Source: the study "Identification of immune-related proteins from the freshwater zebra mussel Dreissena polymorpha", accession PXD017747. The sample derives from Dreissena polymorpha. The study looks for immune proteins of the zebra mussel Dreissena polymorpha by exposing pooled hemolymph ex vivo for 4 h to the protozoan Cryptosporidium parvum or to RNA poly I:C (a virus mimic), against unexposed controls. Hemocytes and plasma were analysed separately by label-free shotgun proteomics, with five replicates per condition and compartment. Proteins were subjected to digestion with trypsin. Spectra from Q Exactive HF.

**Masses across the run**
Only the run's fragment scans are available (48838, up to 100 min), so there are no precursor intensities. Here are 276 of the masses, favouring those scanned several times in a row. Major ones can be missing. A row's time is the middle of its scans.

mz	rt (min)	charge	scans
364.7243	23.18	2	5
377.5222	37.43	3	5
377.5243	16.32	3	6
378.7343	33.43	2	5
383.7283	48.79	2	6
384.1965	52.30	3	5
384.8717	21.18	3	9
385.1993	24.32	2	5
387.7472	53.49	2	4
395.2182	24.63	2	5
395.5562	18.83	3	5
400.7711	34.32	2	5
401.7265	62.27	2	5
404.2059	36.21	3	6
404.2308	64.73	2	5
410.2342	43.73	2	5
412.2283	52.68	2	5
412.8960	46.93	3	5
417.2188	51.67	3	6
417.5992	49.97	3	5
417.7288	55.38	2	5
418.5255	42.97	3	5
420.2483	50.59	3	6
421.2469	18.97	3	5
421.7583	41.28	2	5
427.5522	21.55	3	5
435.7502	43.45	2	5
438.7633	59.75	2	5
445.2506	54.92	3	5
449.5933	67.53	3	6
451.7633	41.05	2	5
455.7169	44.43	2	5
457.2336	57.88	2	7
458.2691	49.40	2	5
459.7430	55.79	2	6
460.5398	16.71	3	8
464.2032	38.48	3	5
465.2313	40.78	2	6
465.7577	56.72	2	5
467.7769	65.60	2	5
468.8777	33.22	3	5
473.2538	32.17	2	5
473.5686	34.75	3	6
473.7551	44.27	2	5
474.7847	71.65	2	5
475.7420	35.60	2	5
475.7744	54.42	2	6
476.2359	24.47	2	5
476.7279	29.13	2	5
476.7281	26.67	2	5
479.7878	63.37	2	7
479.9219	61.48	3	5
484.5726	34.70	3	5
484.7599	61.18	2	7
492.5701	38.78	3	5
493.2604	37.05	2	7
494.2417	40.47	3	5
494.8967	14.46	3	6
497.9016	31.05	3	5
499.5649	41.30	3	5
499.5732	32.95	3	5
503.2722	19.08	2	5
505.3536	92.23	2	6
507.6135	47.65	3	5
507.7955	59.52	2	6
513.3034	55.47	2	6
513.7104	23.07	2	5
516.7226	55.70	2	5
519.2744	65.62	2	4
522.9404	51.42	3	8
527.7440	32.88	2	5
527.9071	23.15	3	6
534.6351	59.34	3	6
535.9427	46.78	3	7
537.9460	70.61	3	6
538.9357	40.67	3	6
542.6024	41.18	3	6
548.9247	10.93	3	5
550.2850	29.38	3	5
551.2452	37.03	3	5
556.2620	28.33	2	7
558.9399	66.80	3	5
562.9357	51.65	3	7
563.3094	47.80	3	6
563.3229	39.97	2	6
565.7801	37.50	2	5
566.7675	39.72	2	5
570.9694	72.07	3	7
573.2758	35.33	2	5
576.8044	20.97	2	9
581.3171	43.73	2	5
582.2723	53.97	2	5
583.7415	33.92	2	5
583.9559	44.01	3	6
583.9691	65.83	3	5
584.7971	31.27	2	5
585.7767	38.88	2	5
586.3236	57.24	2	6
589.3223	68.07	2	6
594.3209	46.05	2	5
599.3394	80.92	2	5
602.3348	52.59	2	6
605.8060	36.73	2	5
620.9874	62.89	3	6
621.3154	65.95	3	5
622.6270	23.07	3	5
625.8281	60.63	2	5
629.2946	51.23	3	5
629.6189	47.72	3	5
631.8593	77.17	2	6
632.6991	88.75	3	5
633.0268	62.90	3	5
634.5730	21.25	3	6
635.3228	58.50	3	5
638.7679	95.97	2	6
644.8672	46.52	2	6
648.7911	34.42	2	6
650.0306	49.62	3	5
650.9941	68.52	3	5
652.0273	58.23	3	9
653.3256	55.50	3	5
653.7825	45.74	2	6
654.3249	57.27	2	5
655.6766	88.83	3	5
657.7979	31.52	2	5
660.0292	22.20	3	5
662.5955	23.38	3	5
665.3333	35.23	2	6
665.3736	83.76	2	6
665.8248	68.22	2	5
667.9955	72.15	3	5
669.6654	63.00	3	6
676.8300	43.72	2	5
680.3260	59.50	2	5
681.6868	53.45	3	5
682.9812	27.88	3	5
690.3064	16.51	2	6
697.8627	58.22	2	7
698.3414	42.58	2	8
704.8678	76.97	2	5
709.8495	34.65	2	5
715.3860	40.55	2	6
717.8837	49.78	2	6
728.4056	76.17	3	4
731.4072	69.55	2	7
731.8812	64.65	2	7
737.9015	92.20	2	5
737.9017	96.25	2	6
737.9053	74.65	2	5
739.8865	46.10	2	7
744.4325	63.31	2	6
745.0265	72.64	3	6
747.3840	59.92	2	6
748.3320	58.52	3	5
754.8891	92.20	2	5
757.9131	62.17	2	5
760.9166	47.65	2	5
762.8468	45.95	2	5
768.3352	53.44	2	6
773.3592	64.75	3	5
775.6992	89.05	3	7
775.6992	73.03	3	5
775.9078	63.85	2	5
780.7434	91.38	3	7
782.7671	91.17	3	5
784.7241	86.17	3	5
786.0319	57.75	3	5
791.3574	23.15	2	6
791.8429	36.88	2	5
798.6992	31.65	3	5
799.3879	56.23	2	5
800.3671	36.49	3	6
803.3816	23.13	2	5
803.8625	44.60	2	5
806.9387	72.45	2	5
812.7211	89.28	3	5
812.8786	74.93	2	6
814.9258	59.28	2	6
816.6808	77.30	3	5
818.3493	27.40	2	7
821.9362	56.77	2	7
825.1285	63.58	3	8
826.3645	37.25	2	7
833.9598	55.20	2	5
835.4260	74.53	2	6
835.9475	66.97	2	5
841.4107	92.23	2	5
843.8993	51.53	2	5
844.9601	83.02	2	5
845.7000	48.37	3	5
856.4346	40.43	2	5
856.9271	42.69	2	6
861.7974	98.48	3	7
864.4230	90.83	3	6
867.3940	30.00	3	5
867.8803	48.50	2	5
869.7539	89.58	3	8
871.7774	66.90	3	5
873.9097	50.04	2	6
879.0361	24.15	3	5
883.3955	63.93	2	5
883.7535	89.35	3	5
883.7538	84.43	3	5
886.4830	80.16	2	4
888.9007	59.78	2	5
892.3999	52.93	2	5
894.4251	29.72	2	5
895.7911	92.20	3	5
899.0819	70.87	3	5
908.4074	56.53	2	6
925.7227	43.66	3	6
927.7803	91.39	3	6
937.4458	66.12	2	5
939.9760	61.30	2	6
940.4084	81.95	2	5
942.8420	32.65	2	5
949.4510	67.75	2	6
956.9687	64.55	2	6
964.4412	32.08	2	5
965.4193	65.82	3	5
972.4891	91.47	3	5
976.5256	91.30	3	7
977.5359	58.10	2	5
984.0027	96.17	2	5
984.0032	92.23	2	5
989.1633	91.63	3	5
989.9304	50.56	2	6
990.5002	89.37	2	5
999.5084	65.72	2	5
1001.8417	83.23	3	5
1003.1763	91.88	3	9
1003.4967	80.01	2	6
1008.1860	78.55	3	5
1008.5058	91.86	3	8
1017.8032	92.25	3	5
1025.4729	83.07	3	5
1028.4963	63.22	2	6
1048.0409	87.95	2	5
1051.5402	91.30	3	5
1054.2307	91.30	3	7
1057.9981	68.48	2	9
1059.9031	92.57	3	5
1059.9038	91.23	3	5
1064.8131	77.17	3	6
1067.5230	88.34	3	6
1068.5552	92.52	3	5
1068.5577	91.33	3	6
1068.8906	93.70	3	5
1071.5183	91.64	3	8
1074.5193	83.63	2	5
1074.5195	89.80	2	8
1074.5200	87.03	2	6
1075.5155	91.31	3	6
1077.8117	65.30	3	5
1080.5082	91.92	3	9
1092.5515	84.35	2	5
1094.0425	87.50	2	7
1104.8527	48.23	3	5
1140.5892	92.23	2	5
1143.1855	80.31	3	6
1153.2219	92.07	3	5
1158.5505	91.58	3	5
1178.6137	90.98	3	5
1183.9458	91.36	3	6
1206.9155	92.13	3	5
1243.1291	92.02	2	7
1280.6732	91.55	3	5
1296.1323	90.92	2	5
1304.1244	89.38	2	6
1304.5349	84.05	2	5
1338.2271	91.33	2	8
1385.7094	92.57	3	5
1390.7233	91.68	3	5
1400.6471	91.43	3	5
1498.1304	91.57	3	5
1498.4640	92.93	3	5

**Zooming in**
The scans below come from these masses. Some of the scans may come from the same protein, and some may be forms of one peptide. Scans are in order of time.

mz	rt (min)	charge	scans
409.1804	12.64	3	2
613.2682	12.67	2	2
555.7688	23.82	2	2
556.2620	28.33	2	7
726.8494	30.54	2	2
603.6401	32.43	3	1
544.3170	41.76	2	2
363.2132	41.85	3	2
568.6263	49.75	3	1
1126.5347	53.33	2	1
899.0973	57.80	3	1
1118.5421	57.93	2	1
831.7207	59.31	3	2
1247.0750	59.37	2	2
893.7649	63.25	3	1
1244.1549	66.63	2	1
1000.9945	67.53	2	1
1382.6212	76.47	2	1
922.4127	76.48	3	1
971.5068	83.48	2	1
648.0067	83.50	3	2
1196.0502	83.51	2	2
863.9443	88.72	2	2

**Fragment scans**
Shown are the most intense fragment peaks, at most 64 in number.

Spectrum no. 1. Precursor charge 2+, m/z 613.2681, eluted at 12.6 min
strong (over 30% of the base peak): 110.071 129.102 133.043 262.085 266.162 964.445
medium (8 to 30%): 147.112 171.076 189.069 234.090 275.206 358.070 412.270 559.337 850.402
Candidates, best first:
- C(cam)TNMC(cam)FHKK [almost certain]
Source protein: Peroxidasin (DPMN_039541, A0A9D4CW58)
Ion assignments: [(147.112, "y1"), (275.206, "y2"), (412.270, "y3"), (559.337, "y4"), (850.402, "y6"), (964.445, "y7"), (262.085, "b2"), (129.102, "y1-H2O"), (133.043, "a1"), (234.090, "a2"), (266.162, "internal HK"), (110.071, "immonium H")]

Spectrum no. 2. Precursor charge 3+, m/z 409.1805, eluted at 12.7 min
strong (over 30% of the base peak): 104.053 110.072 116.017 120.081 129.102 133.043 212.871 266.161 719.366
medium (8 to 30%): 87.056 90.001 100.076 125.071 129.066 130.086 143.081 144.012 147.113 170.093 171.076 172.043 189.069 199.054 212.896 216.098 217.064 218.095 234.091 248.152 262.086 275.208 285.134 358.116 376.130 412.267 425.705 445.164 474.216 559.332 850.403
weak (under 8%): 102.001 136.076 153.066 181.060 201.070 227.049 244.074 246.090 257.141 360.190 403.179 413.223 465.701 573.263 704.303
The same neutral mass as scan 1, in a different charge state and at about the same time. Recurring here: scan 1's b2, y1, y2, y3, y4 and y6.
Candidates, best first:
- C(cam)TNMC(cam)FHKK [almost certain]
Source protein: Peroxidasin (DPMN_039541, A0A9D4CW58)
Ion assignments: [(147.113, "y1"), (275.208, "y2"), (412.267, "y3"), (559.332, "y4"), (719.366, "y5"), (360.190, "y5^2"), (850.403, "y6"), (425.705, "y6^2"), (262.086, "b2"), (376.130, "b3"), (129.102, "y1-H2O"), (130.086, "y1-NH3"), (474.216, "y7-NH3^2"), (244.074, "b2-H2O"), (358.116, "b3-H2O"), (133.043, "a1"), (234.091, "a2"), (403.179, "p-H2O^3"), (216.098, "internal TN"), (218.095, "internal NM-CO"), (246.090, "internal NM"), (257.141, "internal FH-CO"), (266.161, "internal HK"), (285.134, "internal FH"), (445.164, "internal C(cam)FH"), (573.263, "internal C(cam)FHK"), (87.056, "immonium N"), (104.053, "immonium M"), (110.072, "immonium H"), (120.081, "immonium F")]

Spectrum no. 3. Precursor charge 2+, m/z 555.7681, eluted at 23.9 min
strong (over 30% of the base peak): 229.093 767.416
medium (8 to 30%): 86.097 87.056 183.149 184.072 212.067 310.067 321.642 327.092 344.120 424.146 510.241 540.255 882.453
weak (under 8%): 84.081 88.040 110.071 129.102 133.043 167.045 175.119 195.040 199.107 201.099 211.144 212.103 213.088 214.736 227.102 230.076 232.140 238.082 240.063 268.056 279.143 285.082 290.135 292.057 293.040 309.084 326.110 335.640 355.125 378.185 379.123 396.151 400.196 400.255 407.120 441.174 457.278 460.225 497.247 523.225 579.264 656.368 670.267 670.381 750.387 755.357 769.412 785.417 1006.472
Candidates, best first:
- NNDPIPNNGR [almost certain]
Source protein: Peroxidasin (DPMN_039541, A0A9D4CW58)
Ion assignments: [(175.119, "y1"), (232.140, "y2"), (460.225, "y4"), (279.143, "y5^2"), (767.416, "y7"), (229.093, "b2"), (344.120, "b3"), (441.174, "b4"), (540.255, "y5-NH3"), (750.387, "y7-NH3"), (212.067, "b2-NH3"), (326.110, "b3-H2O"), (327.092, "b3-NH3"), (424.146, "b4-NH3"), (87.056, "a1"), (201.099, "a2"), (183.149, "internal PI-CO"), (211.144, "internal PI"), (212.103, "internal PN"), (213.088, "internal DP"), (230.076, "internal ND"), (86.097, "immonium L/I"), (88.040, "immonium D")]

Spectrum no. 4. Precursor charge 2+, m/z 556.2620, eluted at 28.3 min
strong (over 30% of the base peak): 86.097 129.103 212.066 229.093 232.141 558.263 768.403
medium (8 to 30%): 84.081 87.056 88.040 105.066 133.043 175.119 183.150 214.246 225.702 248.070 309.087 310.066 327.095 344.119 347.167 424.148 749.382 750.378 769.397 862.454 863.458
Relative to scan 3, the neutral mass is about 0.99 Da heavier. Shared peaks include that scan's b2, b3, y1 and y2. Shifted by that mass: that scan's y7 to 768.403.
Candidates, best first:
- NNDPIPNN(deam)GR [almost certain]
Source protein: Peroxidasin (DPMN_039541, A0A9D4CW58)
Ion assignments: [(175.119, "y1"), (232.141, "y2"), (347.167, "y3"), (558.263, "y5"), (768.403, "y7"), (229.093, "b2"), (344.119, "b3"), (212.066, "b2-NH3"), (327.095, "b3-NH3"), (424.148, "b4-NH3"), (87.056, "a1"), (86.097, "immonium L/I"), (88.040, "immonium D")]

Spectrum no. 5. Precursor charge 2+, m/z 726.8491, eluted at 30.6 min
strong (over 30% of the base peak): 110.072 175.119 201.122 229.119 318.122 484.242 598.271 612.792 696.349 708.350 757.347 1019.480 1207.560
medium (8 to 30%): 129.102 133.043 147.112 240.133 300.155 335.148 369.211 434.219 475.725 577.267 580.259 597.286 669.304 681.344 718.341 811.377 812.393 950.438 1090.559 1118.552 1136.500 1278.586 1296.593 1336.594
Candidates, best first:
- VEAADRDVYVC(cam)R [almost certain]
Source protein: Peroxidasin (DPMN_039541, A0A9D4CW58)
Ion assignments: [(175.119, "y1"), (335.148, "y2"), (434.219, "y3"), (597.286, "y4"), (696.349, "y5"), (811.377, "y6"), (484.242, "y7^2"), (612.792, "y10^2"), (229.119, "b2"), (300.155, "b3"), (757.347, "b7"), (1019.480, "b9"), (1118.552, "b10"), (1278.586, "b11"), (318.122, "y2-NH3"), (580.259, "y4-NH3"), (475.725, "y7-NH3^2"), (1207.560, "y10-NH3"), (1336.594, "y11-NH3"), (201.122, "a2"), (1090.559, "a10"), (718.341, "p-NH3^2"), (133.043, "immonium C(cam)")]

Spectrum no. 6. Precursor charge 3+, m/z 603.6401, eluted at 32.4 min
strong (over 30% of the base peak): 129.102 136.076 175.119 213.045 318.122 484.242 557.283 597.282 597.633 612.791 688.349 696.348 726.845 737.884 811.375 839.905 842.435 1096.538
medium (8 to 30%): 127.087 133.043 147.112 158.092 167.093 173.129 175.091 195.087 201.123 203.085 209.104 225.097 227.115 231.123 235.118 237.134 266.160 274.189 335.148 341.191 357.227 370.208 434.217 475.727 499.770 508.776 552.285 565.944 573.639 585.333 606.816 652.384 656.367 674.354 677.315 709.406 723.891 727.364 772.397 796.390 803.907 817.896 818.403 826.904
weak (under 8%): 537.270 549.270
Compared with scan 5, the neutral mass is about 356.21 Da heavier. Shared peaks include scan 5's y1, y2, y3, y4, y5, y6, y7^2 and y10^2. Shifted by that mass: scan 5's b2 to 585.333 (b5 here), b3 to 656.367 (b6 here).
Candidates, best first:
- ISRVEAADRDVYVC(cam)R [almost certain]
Source protein: Peroxidasin (DPMN_039541, A0A9D4CW58)
Ion assignments: [(175.119, "y1"), (335.148, "y2"), (434.217, "y3"), (597.282, "y4"), (696.348, "y5"), (811.375, "y6"), (484.242, "y7^2"), (612.791, "y10^2"), (677.315, "y11^2"), (726.845, "y12^2"), (565.944, "y14^3"), (201.123, "b2"), (357.227, "b3"), (585.333, "b5"), (656.367, "b6"), (842.435, "b8"), (499.770, "b9^2"), (557.283, "b10^2"), (606.816, "b11^2"), (688.349, "b12^2"), (737.884, "b13^2"), (817.896, "b14^2"), (158.092, "y1-NH3"), (318.122, "y2-NH3"), (475.727, "y7-NH3^2"), (796.390, "y13-NH3^2"), (839.905, "y14-NH3^2"), (709.406, "b7-H2O"), (1096.538, "b10-NH3"), (173.129, "a2"), (597.633, "p-H2O^3"), (133.043, "immonium C(cam)"), (136.076, "immonium Y"), (818.403, "b14^2 13C")]

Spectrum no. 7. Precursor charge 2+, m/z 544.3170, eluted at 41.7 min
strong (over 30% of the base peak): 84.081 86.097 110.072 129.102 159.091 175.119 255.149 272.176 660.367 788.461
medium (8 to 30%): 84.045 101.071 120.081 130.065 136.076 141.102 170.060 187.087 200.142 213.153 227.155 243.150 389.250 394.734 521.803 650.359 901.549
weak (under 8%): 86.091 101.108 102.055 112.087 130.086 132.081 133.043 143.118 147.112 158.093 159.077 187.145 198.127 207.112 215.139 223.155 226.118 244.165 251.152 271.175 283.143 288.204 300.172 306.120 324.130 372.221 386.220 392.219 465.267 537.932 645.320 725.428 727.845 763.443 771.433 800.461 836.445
Candidates, best first:
- WIKDGVTLR [almost certain]
Source protein: Peroxidasin (DPMN_039541, A0A9D4CW58)
Ion assignments: [(175.119, "y1"), (288.204, "y2"), (389.250, "y3"), (660.367, "y6"), (788.461, "y7"), (394.734, "y7^2"), (901.549, "y8"), (300.172, "b2"), (158.093, "y1-NH3"), (271.175, "y2-NH3"), (372.221, "y3-NH3"), (771.433, "y7-NH3"), (386.220, "y7-NH3^2"), (272.176, "a2"), (187.145, "internal TL-CO"), (215.139, "internal TL"), (84.081, "immonium K-NH3"), (86.097, "immonium L/I"), (101.108, "immonium K"), (112.087, "immonium R-NH3"), (159.091, "immonium W")]

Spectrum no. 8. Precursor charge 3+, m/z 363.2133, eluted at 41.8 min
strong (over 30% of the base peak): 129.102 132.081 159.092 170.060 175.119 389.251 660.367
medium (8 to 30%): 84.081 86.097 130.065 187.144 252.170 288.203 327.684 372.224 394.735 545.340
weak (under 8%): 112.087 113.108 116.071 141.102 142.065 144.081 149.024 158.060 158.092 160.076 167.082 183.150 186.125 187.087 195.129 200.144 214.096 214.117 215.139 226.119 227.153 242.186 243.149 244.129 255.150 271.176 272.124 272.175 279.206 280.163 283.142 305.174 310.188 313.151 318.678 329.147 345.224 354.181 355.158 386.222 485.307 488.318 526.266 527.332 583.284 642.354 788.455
The same neutral mass as scan 7, at another charge and at about the same time. Shared peaks include that scan's y1, y2, y3, y6, y7 and y7^2.
Candidates, best first:
- WIKDGVTLR [almost certain]
Source protein: Peroxidasin (DPMN_039541, A0A9D4CW58)
Ion assignments: [(175.119, "y1"), (288.203, "y2"), (389.251, "y3"), (195.129, "y3^2"), (488.318, "y4"), (545.340, "y5"), (660.367, "y6"), (788.455, "y7"), (394.735, "y7^2"), (158.092, "y1-NH3"), (271.176, "y2-NH3"), (372.224, "y3-NH3"), (186.125, "y3-H2O^2"), (527.332, "y5-H2O"), (642.354, "y6-H2O"), (386.222, "y7-NH3^2"), (526.266, "b4-NH3"), (583.284, "b5-NH3"), (272.175, "a2"), (187.144, "internal TL-CO"), (215.139, "internal TL"), (242.186, "internal IK"), (244.129, "internal KD"), (272.124, "internal DGV"), (84.081, "immonium K-NH3"), (86.097, "immonium L/I"), (112.087, "immonium R-NH3"), (159.092, "immonium W")]

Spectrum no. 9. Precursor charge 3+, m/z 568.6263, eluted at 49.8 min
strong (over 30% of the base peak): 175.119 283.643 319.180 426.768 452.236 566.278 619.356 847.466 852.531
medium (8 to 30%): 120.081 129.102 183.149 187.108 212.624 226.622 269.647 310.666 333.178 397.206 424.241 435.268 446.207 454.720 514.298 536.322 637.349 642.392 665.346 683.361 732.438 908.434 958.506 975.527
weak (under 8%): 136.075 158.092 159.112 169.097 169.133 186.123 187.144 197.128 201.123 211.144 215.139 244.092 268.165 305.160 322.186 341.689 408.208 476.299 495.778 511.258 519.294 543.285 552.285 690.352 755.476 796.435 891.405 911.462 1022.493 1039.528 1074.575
Candidates, best first:
- GRTHNVQDLM(ox)TLFR [almost certain]
Source protein: Peroxidasin (DPMN_039541, A0A9D4CW58)
Ion assignments: [(175.119, "y1"), (322.186, "y2"), (435.268, "y3"), (536.322, "y4"), (683.361, "y5"), (796.435, "y6"), (911.462, "y7"), (1039.528, "y8"), (158.092, "b3^2"), (452.236, "b4"), (226.622, "b4^2"), (566.278, "b5"), (283.643, "b5^2"), (665.346, "b6"), (333.178, "b6^2"), (397.206, "b7^2"), (908.434, "b8"), (454.720, "b8^2"), (511.258, "b9^2"), (305.160, "y2-NH3"), (519.294, "y4-NH3"), (619.356, "y5-CH4SO"), (732.438, "y6-CH4SO"), (847.466, "y7-CH4SO"), (975.527, "y8-CH4SO"), (1022.493, "y8-NH3"), (891.405, "b8-NH3"), (446.207, "b8-NH3^2"), (424.241, "a4"), (637.349, "a6"), (187.144, "internal TL-CO"), (197.128, "internal TL-H2O"), (215.139, "internal TL"), (244.092, "internal QD"), (120.081, "immonium F")]

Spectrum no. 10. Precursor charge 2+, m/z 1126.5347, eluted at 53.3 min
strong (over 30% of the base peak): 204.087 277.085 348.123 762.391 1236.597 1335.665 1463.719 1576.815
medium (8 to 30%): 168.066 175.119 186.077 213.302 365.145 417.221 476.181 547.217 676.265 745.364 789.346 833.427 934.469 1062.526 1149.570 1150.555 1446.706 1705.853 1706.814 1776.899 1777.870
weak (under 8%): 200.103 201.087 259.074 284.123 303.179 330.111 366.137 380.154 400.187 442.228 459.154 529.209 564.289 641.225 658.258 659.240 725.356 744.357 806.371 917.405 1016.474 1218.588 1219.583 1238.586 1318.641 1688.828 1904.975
Candidates, best first:
- M(ox)EAQAELQVSSQTAPTFNQR [almost certain]
Source protein: Peroxidasin (DPMN_039541, A0A9D4CW58)
Ion assignments: [(175.119, "y1"), (303.179, "y2"), (417.221, "y3"), (564.289, "y4"), (762.391, "y6"), (833.427, "y7"), (934.469, "y8"), (1062.526, "y9"), (1149.570, "y10"), (1236.597, "y11"), (1335.665, "y12"), (1463.719, "y13"), (1576.815, "y14"), (1705.853, "y15"), (1776.899, "y16"), (277.085, "b2"), (348.123, "b3"), (476.181, "b4"), (547.217, "b5"), (676.265, "b6"), (789.346, "b7"), (917.405, "b8"), (1016.474, "b9"), (745.364, "y6-NH3"), (1218.588, "y11-H2O"), (1219.583, "y11-NH3"), (1318.641, "y12-NH3"), (1446.706, "y13-NH3"), (1688.828, "y15-NH3"), (259.074, "b2-H2O"), (284.123, "b3-CH4SO"), (330.111, "b3-H2O"), (459.154, "b4-NH3"), (529.209, "b5-H2O"), (658.258, "b6-H2O"), (659.240, "b6-NH3"), (200.103, "internal AQ"), (201.087, "internal EA"), (442.228, "internal QAEL")]

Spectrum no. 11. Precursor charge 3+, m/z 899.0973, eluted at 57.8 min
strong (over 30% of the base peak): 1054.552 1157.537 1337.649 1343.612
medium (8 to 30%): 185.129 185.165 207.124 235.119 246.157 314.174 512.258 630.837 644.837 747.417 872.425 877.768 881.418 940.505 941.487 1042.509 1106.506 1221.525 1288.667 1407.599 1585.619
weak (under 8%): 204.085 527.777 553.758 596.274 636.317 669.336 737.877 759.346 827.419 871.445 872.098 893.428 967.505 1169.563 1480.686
Candidates, best first:
- IADELREINPHWDGNM(ox)LYHEAR [highly likely]
Source protein: Peroxidasin (DPMN_039541, A0A9D4CW58)
Ion assignments: [(246.157, "y2"), (512.258, "y4"), (1106.506, "y9"), (553.758, "y9^2"), (1221.525, "y10"), (1407.599, "y11"), (185.129, "b2"), (827.419, "b7"), (940.505, "b8"), (1054.552, "b9"), (527.777, "b9^2"), (1288.667, "b11"), (644.837, "b11^2"), (737.877, "b12^2"), (871.445, "y7-CH4SO"), (1042.509, "y9-CH4SO"), (1157.537, "y10-CH4SO"), (1343.612, "y11-CH4SO"), (636.317, "b11-NH3^2"), (877.768, "p-CH4SO^3"), (893.428, "p-NH3^3"), (207.124, "internal PH-CO"), (235.119, "internal PH")]
Probably mixed in: LAEM(ox)PADSGYPAYLGAR, 2+, precursor 899.43. Ions: b3 314.174, y7 747.417, y9 967.505, y11 1169.563, y13 1337.649

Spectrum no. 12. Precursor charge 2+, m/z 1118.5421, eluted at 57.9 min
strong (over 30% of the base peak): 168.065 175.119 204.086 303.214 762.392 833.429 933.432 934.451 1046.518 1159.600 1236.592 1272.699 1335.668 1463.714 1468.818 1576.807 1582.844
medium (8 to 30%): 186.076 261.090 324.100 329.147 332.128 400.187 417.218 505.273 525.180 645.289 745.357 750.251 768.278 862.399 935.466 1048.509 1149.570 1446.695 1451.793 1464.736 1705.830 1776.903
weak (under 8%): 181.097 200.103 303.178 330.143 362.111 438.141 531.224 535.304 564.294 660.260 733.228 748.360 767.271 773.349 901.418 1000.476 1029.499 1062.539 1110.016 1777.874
Compared with scan 10, this peptide measures about 15.99 Da lighter. The peaks in common include scan 10's y9, y10, y11, y12, y13, y14, y15 and y16. Shifted by that mass: that scan's b3 to 332.128, b5 to 531.224, b7 to 773.349, b8 to 901.418, b9 to 1000.476.
Candidates, best first:
- MEAQAELQVSSQTAPTFNQR [almost certain]
Source protein: Peroxidasin (DPMN_039541, A0A9D4CW58)
Ion assignments: [(175.119, "y1"), (303.178, "y2"), (417.218, "y3"), (564.294, "y4"), (762.392, "y6"), (833.429, "y7"), (1062.539, "y9"), (1149.570, "y10"), (1236.592, "y11"), (1335.668, "y12"), (1463.714, "y13"), (1576.807, "y14"), (1705.830, "y15"), (1776.903, "y16"), (261.090, "b2"), (332.128, "b3"), (531.224, "b5"), (660.260, "b6"), (773.349, "b7"), (901.418, "b8"), (1000.476, "b9"), (400.187, "y3-NH3"), (745.357, "y6-NH3"), (1446.695, "y13-NH3"), (1110.016, "p-NH3^2"), (200.103, "internal AQ"), (329.147, "internal EAQ")]

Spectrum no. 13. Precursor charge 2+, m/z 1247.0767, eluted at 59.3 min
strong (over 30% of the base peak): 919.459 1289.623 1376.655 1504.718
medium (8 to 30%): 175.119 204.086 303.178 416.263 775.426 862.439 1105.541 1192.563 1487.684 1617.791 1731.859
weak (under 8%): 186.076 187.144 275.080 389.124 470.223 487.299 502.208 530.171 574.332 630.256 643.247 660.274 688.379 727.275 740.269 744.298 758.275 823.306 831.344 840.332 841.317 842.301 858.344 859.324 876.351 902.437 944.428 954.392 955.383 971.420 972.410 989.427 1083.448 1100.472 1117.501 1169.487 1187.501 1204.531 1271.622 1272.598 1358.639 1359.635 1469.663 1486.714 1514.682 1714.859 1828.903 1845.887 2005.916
Candidates, best first:
- TLDGTC(cam)NNLQSPSWGSSNSALQR [almost certain]
Source protein: Peroxidasin (DPMN_039541, A0A9D4CW58)
Ion assignments: [(175.119, "y1"), (303.178, "y2"), (416.263, "y3"), (487.299, "y4"), (574.332, "y5"), (688.379, "y6"), (862.439, "y8"), (919.459, "y9"), (1105.541, "y10"), (1192.563, "y11"), (1289.623, "y12"), (1376.655, "y13"), (1504.718, "y14"), (1617.791, "y15"), (1731.859, "y16"), (1845.887, "y17"), (2005.916, "y18"), (876.351, "b8"), (989.427, "b9"), (1117.501, "b10"), (1204.531, "b11"), (902.437, "y9-NH3"), (1271.622, "y12-H2O"), (1272.598, "y12-NH3"), (1358.639, "y13-H2O"), (1359.635, "y13-NH3"), (1486.714, "y14-H2O"), (1487.684, "y14-NH3"), (470.223, "b5-H2O"), (630.256, "b6-H2O"), (744.298, "b7-H2O"), (858.344, "b8-H2O"), (859.324, "b8-NH3"), (971.420, "b9-H2O"), (972.410, "b9-NH3"), (1100.472, "b10-NH3"), (1187.501, "b11-NH3"), (187.144, "a2"), (275.080, "internal C(cam)N"), (389.124, "internal C(cam)NN"), (502.208, "internal C(cam)NNL")]

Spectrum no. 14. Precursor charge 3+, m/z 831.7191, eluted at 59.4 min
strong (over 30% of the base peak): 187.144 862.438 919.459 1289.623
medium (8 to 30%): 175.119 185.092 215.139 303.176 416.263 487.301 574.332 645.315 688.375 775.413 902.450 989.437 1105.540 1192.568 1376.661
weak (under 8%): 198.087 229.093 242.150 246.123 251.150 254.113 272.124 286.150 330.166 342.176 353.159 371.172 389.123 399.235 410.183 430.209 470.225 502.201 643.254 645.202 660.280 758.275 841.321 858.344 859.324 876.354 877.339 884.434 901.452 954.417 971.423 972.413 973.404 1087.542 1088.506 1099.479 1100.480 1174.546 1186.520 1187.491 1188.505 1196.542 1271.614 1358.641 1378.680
The same neutral mass as scan 13, in a different charge state and at about the same time. Shared peaks include scan 13's y5, y6, y8, y9, y10, y11, y12 and y13.
Candidates, best first:
- TLDGTC(cam)NNLQSPSWGSSNSALQR [almost certain]
Source protein: Peroxidasin (DPMN_039541, A0A9D4CW58)
Ion assignments: [(175.119, "y1"), (303.176, "y2"), (416.263, "y3"), (487.301, "y4"), (574.332, "y5"), (688.375, "y6"), (775.413, "y7"), (862.438, "y8"), (919.459, "y9"), (1105.540, "y10"), (1192.568, "y11"), (1289.623, "y12"), (645.315, "y12^2"), (1376.661, "y13"), (1196.542, "y22^2"), (215.139, "b2"), (330.166, "b3"), (876.354, "b8"), (989.437, "b9"), (286.150, "y2-NH3"), (399.235, "y3-NH3"), (901.452, "y9-H2O"), (1088.506, "y10-NH3"), (1271.614, "y12-H2O"), (1358.641, "y13-H2O"), (470.225, "b5-H2O"), (858.344, "b8-H2O"), (859.324, "b8-NH3"), (971.423, "b9-H2O"), (972.413, "b9-NH3"), (1099.479, "b10-H2O"), (1100.480, "b10-NH3"), (1186.520, "b11-H2O"), (1187.491, "b11-NH3"), (187.144, "a2"), (185.092, "internal SP"), (229.093, "internal NN"), (242.150, "internal LQ"), (254.113, "internal SPS-H2O"), (272.124, "internal SPS"), (342.176, "internal NNL"), (353.159, "internal PSW-H2O"), (371.172, "internal PSW"), (389.123, "internal C(cam)NN")]

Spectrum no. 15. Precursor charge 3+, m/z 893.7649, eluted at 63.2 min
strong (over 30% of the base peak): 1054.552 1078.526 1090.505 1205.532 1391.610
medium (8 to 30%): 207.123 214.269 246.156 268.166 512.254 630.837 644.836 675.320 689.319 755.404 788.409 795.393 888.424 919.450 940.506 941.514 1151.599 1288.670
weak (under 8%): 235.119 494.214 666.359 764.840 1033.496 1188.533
Relative to scan 11, the neutral mass is about 16.00 Da lighter. The peaks in common include scan 11's b8, b9, b11, b11^2, y2 and y4. Shifted by that mass: scan 11's y9 to 1090.505, y10 to 1205.532, y11 to 1391.610.
Candidates, best first:
- IADELREINPHWDGNMLYHEAR [almost certain]
Source protein: Peroxidasin (DPMN_039541, A0A9D4CW58)
Ion assignments: [(246.156, "y2"), (512.254, "y4"), (675.320, "y5"), (788.409, "y6"), (919.450, "y7"), (1033.496, "y8"), (1090.505, "y9"), (1205.532, "y10"), (1391.610, "y11"), (764.840, "y12^2"), (940.506, "b8"), (1054.552, "b9"), (1151.599, "b10"), (1288.670, "b11"), (644.836, "b11^2"), (795.393, "b13^2"), (1188.533, "y10-NH3"), (207.123, "internal PH-CO"), (235.119, "internal PH")]

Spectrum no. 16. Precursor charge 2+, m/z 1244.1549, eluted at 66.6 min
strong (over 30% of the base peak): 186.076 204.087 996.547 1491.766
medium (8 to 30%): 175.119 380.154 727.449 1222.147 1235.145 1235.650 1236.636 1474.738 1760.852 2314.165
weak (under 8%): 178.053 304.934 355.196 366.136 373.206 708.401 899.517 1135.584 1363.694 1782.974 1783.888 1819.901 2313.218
Candidates, best first:
- VTTAVVRPGDQFVNNAIQTATER [highly likely]
Source protein: Peroxidasin (DPMN_039541, A0A9D4CW58)
Ion assignments: [(175.119, "y1"), (1363.694, "y12"), (1491.766, "y13"), (1760.852, "y16"), (373.206, "b4"), (727.449, "b7"), (996.547, "b10"), (1782.974, "b17"), (2313.218, "b22"), (1474.738, "y13-NH3"), (1135.584, "y21-NH3^2"), (355.196, "b4-H2O"), (1235.145, "p-H2O^2"), (1235.650, "p-NH3^2")]

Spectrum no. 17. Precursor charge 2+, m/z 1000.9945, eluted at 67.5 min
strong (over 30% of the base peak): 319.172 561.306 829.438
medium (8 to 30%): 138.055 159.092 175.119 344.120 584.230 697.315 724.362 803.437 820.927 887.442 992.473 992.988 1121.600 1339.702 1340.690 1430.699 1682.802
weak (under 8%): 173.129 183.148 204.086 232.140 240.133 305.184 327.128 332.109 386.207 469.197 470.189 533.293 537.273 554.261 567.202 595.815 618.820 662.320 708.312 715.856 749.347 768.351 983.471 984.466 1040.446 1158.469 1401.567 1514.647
Candidates, best first:
- NNDPIPNN(deam)GRFTILDSGR [about even]
Source protein: Peroxidasin (DPMN_039541, A0A9D4CW58), if the peptide is right
Ion assignments: [(175.119, "y1"), (232.140, "y2"), (319.172, "y3"), (1121.600, "y10"), (561.306, "y10^2"), (618.820, "y11^2"), (724.362, "y13^2"), (829.438, "y15^2"), (344.120, "b3"), (554.261, "b5"), (1682.802, "b15"), (1430.699, "y13-NH3"), (715.856, "y13-NH3^2"), (820.927, "y15-NH3^2"), (992.473, "p-NH3^2"), (327.128, "internal NDP")]

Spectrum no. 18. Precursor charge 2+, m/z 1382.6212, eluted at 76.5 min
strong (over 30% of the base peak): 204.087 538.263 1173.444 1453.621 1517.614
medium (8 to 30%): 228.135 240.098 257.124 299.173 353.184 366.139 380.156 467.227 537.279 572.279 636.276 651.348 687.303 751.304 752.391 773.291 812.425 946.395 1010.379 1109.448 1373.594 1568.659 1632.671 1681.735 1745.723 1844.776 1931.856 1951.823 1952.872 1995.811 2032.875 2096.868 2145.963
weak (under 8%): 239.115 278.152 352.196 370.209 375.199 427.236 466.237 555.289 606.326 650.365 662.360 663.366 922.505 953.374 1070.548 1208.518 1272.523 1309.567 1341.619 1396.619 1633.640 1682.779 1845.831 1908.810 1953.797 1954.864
Candidates, best first:
- QQLNALTSYIDGSTVYGSDDNM(ox)AER [almost certain]
Source protein: Peroxidasin (DPMN_039541, A0A9D4CW58)
Ion assignments: [(375.199, "y3"), (636.276, "y5"), (751.304, "y6"), (953.374, "y8"), (1010.379, "y9"), (1173.444, "y10"), (1272.523, "y11"), (1517.614, "y14"), (1745.723, "y16"), (1908.810, "y17"), (1995.811, "y18"), (2096.868, "y19"), (257.124, "b2"), (370.209, "b3"), (555.289, "b5"), (572.279, "y5-CH4SO"), (687.303, "y6-CH4SO"), (1109.448, "y10-CH4SO"), (1208.518, "y11-CH4SO"), (1453.621, "y14-CH4SO"), (1681.735, "y16-CH4SO"), (946.395, "y17-NH3^2"), (2032.875, "y19-CH4SO"), (2145.963, "y20-CH4SO"), (1309.567, "y24-H2O^2"), (239.115, "b2-H2O"), (240.098, "b2-NH3"), (352.196, "b3-H2O"), (353.184, "b3-NH3"), (466.237, "b4-H2O"), (467.227, "b4-NH3"), (537.279, "b5-H2O"), (538.263, "b5-NH3"), (650.365, "b6-H2O"), (651.348, "b6-NH3"), (752.391, "b7-NH3"), (228.135, "internal LN"), (299.173, "internal LNA")]

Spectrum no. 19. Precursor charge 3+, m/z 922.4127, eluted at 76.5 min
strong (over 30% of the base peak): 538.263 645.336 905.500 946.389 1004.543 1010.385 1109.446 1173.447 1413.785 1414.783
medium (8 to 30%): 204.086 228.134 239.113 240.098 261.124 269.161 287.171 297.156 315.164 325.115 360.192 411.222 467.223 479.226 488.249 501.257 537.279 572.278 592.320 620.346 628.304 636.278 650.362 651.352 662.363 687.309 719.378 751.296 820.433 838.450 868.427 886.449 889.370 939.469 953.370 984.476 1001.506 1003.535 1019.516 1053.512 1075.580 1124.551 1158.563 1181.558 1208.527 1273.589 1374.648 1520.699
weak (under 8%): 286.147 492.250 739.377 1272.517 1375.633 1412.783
Candidates, best first:
- QQLNALTSYIDGSTVYGSDDNM(ox)AER selected as M+1 [highly likely]
Source protein: Peroxidasin (DPMN_039541, A0A9D4CW58)
Ion assignments: [(636.278, "y5"), (953.370, "y8"), (1010.385, "y9"), (1173.447, "y10"), (1272.517, "y11"), (1019.516, "b9"), (572.278, "y5-CH4SO"), (687.309, "y6-CH4SO"), (889.370, "y8-CH4SO"), (1109.446, "y10-CH4SO"), (1208.527, "y11-CH4SO"), (946.389, "y17-NH3^2"), (239.113, "b2-H2O"), (240.098, "b2-NH3"), (467.223, "b4-NH3"), (537.279, "b5-H2O"), (538.263, "b5-NH3"), (650.362, "b6-H2O"), (651.352, "b6-NH3"), (838.450, "b8-H2O"), (1001.506, "b9-H2O"), (1374.648, "b13-NH3")]

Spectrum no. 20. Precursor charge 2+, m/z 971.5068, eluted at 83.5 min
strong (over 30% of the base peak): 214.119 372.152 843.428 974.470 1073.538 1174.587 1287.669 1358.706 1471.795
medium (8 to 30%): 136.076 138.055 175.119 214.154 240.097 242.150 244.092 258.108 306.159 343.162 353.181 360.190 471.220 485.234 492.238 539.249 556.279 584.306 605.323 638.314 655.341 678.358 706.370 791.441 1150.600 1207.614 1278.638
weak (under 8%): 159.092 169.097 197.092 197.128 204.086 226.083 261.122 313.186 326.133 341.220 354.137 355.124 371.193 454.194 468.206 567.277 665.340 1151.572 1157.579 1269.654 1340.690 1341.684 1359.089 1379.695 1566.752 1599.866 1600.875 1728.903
Candidates, best first:
- VNEQLALTVMHTLWMR [almost certain]
Source protein: Peroxidasin (DPMN_039541, A0A9D4CW58)
Ion assignments: [(175.119, "y1"), (306.159, "y2"), (492.238, "y3"), (605.323, "y4"), (706.370, "y5"), (843.428, "y6"), (974.470, "y7"), (1073.538, "y8"), (1174.587, "y9"), (1287.669, "y10"), (1358.706, "y11"), (1471.795, "y12"), (1728.903, "y14"), (214.119, "b2"), (343.162, "b3"), (471.220, "b4"), (584.306, "b5"), (655.341, "b6"), (1269.654, "y10-H2O"), (1340.690, "y11-H2O"), (1341.684, "y11-NH3"), (197.092, "b2-NH3"), (326.133, "b3-NH3"), (454.194, "b4-NH3"), (567.277, "b5-NH3"), (638.314, "b6-NH3"), (214.154, "internal QL-CO"), (226.083, "internal NE-H2O"), (240.097, "internal EQ-H2O"), (242.150, "internal QL"), (244.092, "internal NE"), (258.108, "internal EQ"), (313.186, "internal QLA"), (353.181, "internal EQL-H2O"), (371.193, "internal EQL"), (372.152, "internal NEQ"), (485.234, "internal NEQL"), (159.092, "immonium W")]

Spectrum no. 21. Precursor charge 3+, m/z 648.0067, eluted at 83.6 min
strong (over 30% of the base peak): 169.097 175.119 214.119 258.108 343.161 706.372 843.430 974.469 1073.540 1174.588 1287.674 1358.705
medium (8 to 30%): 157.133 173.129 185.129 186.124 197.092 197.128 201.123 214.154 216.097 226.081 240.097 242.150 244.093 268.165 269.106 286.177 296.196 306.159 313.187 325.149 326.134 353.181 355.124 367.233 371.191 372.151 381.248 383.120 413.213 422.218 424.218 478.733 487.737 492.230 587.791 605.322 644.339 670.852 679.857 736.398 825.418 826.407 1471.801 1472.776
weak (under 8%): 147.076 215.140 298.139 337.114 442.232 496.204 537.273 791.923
The same neutral mass as scan 20, at another charge and at about the same time. The peaks in common include scan 20's y5, y6, y7, y8, y9, y10, y11 and y12.
Candidates, best first:
- VNEQLALTVMHTLWMR [almost certain]
Source protein: Peroxidasin (DPMN_039541, A0A9D4CW58)
Ion assignments: [(175.119, "y1"), (306.159, "y2"), (605.322, "y4"), (706.372, "y5"), (843.430, "y6"), (422.218, "y6^2"), (974.469, "y7"), (487.737, "y7^2"), (1073.540, "y8"), (537.273, "y8^2"), (1174.588, "y9"), (587.791, "y9^2"), (1287.674, "y10"), (644.339, "y10^2"), (1358.705, "y11"), (679.857, "y11^2"), (1471.801, "y12"), (736.398, "y12^2"), (214.119, "b2"), (343.161, "b3"), (825.418, "y6-H2O"), (826.407, "y6-NH3"), (413.213, "y6-H2O^2"), (478.733, "y7-H2O^2"), (670.852, "y11-H2O^2"), (791.923, "y13-NH3^2"), (197.092, "b2-NH3"), (325.149, "b3-H2O"), (326.134, "b3-NH3"), (186.124, "a2"), (157.133, "internal LA-CO"), (173.129, "internal TV-CO"), (185.129, "internal LA"), (197.128, "internal LT-H2O"), (201.123, "internal TV"), (214.154, "internal QL-CO"), (215.140, "internal LT"), (216.097, "internal NE-CO"), (226.081, "internal NE-H2O"), (240.097, "internal EQ-H2O"), (242.150, "internal QL"), (244.093, "internal NE"), (258.108, "internal EQ"), (268.165, "internal ALT-H2O"), (269.106, "internal MH"), (286.177, "internal ALT"), (313.187, "internal QLA"), (353.181, "internal EQL-H2O"), (371.191, "internal EQL"), (372.151, "internal NEQ"), (442.232, "internal EQLA")]

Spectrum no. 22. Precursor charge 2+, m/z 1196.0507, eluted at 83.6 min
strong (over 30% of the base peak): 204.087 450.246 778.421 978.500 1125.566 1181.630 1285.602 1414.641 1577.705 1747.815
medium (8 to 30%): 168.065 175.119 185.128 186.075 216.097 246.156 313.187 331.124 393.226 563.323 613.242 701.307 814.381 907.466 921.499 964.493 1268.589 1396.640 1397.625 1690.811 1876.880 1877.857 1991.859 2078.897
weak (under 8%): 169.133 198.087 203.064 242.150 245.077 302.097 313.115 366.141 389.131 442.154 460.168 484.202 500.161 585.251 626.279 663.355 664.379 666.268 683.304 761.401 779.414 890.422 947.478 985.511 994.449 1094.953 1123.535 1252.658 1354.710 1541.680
Candidates, best first:
- AIQSDEGLYEC(cam)FAENTLGFAR [almost certain]
Source protein: Peroxidasin (DPMN_039541, A0A9D4CW58)
Ion assignments: [(175.119, "y1"), (246.156, "y2"), (393.226, "y3"), (450.246, "y4"), (563.323, "y5"), (664.379, "y6"), (778.421, "y7"), (907.466, "y8"), (978.500, "y9"), (1125.566, "y10"), (1285.602, "y11"), (1414.641, "y12"), (1577.705, "y13"), (1690.811, "y14"), (1747.815, "y15"), (1876.880, "y16"), (1991.859, "y17"), (2078.897, "y18"), (185.128, "b2"), (313.187, "b3"), (701.307, "b7"), (814.381, "b8"), (761.401, "y7-NH3"), (890.422, "y8-NH3"), (1268.589, "y11-NH3"), (1396.640, "y12-H2O"), (1397.625, "y12-NH3"), (626.279, "b6-H2O"), (683.304, "b7-H2O"), (198.087, "internal QS-H2O"), (203.064, "internal SD"), (216.097, "internal QS"), (242.150, "internal IQ"), (245.077, "internal DE"), (302.097, "internal DEG"), (313.115, "internal QSD-H2O"), (331.124, "internal QSD"), (389.131, "internal SDEG"), (460.168, "internal QSDE")]

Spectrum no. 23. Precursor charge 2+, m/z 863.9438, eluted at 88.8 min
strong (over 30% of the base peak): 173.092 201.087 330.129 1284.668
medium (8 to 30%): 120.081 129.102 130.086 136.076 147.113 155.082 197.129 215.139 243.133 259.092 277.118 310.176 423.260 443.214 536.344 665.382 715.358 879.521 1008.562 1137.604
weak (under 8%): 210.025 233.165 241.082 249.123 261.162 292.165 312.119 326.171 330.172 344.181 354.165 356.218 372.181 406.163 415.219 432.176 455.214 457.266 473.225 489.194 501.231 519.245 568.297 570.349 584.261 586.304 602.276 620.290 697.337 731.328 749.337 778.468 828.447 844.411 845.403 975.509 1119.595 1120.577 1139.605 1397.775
Candidates, best first:
- AEEIFEETLELIYK [almost certain]
Source protein: Peroxidasin (DPMN_039541, A0A9D4CW58)
Ion assignments: [(147.113, "y1"), (310.176, "y2"), (423.260, "y3"), (536.344, "y4"), (665.382, "y5"), (778.468, "y6"), (879.521, "y7"), (1008.562, "y8"), (1137.604, "y9"), (1284.668, "y10"), (201.087, "b2"), (330.129, "b3"), (443.214, "b4"), (129.102, "y1-H2O"), (130.086, "y1-NH3"), (292.165, "y2-H2O"), (1119.595, "y9-H2O"), (1120.577, "y9-NH3"), (312.119, "b3-H2O"), (173.092, "a2"), (415.219, "a4"), (197.129, "internal TL-H2O"), (215.139, "internal TL"), (233.165, "internal IF-CO"), (241.082, "internal EE-H2O"), (243.133, "internal EI"), (249.123, "internal FE-CO"), (259.092, "internal EE"), (261.162, "internal IF"), (277.118, "internal FE"), (326.171, "internal ETL-H2O"), (344.181, "internal ETL"), (356.218, "internal LEL"), (406.163, "internal FEE"), (457.266, "internal TLEL"), (473.225, "internal EETL"), (519.245, "internal EEIF"), (120.081, "immonium F"), (136.076, "immonium Y")]

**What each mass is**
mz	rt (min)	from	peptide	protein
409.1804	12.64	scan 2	C(cam)TNMC(cam)FHKK	Peroxidasin (A0A9D4CW58)
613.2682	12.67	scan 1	C(cam)TNMC(cam)FHKK	Peroxidasin (A0A9D4CW58)
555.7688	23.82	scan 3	NNDPIPNNGR	Peroxidasin (A0A9D4CW58)
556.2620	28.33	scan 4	NNDPIPNN(deam)GR	Peroxidasin (A0A9D4CW58)
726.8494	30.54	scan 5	VEAADRDVYVC(cam)R	Peroxidasin (A0A9D4CW58)
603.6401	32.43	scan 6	ISRVEAADRDVYVC(cam)R	Peroxidasin (A0A9D4CW58)
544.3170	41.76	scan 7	WIKDGVTLR	Peroxidasin (A0A9D4CW58)
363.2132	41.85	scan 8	WIKDGVTLR	Peroxidasin (A0A9D4CW58)
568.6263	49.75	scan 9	GRTHNVQDLM(ox)TLFR	Peroxidasin (A0A9D4CW58)
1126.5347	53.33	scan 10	M(ox)EAQAELQVSSQTAPTFNQR	Peroxidasin (A0A9D4CW58)
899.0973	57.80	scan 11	IADELREINPHWDGNM(ox)LYHEAR	Peroxidasin (A0A9D4CW58)
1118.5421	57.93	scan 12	MEAQAELQVSSQTAPTFNQR	Peroxidasin (A0A9D4CW58)
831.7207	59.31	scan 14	TLDGTC(cam)NNLQSPSWGSSNSALQR	Peroxidasin (A0A9D4CW58)
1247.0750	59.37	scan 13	TLDGTC(cam)NNLQSPSWGSSNSALQR	Peroxidasin (A0A9D4CW58)
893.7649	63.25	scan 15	IADELREINPHWDGNMLYHEAR	Peroxidasin (A0A9D4CW58)
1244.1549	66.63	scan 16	VTTAVVRPGDQFVNNAIQTATER	Peroxidasin (A0A9D4CW58)
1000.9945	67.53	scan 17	NNDPIPNN(deam)GRFTILDSGR (only a guess)	Peroxidasin (A0A9D4CW58), if the peptide is right
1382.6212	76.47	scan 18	QQLNALTSYIDGSTVYGSDDNM(ox)AER	Peroxidasin (A0A9D4CW58)
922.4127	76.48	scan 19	QQLNALTSYIDGSTVYGSDDNM(ox)AER selected as M+1	Peroxidasin (A0A9D4CW58)
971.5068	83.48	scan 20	VNEQLALTVMHTLWMR	Peroxidasin (A0A9D4CW58)
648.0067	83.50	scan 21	VNEQLALTVMHTLWMR	Peroxidasin (A0A9D4CW58)
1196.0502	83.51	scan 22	AIQSDEGLYEC(cam)FAENTLGFAR	Peroxidasin (A0A9D4CW58)
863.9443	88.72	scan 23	AEEIFEETLELIYK	Peroxidasin (A0A9D4CW58)

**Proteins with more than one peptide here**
- Scans 1, 2, 3, 4, 5, 6, 7, 8, 9, 10, 11, 12, 13, 14, 15, 16, 18, 19, 20, 21, 22 and 23: 14 peptides of Peroxidasin (DPMN_039541, A0A9D4CW58). These scans cover residues 13-22, 34-48, 56-75, 104-112, 129-149, 156-178, 194-207, 219-232, 276-284, 287-309, 444-468, 524-539 and 544-565 of its 1017 residues. Scan 17 may belong here too.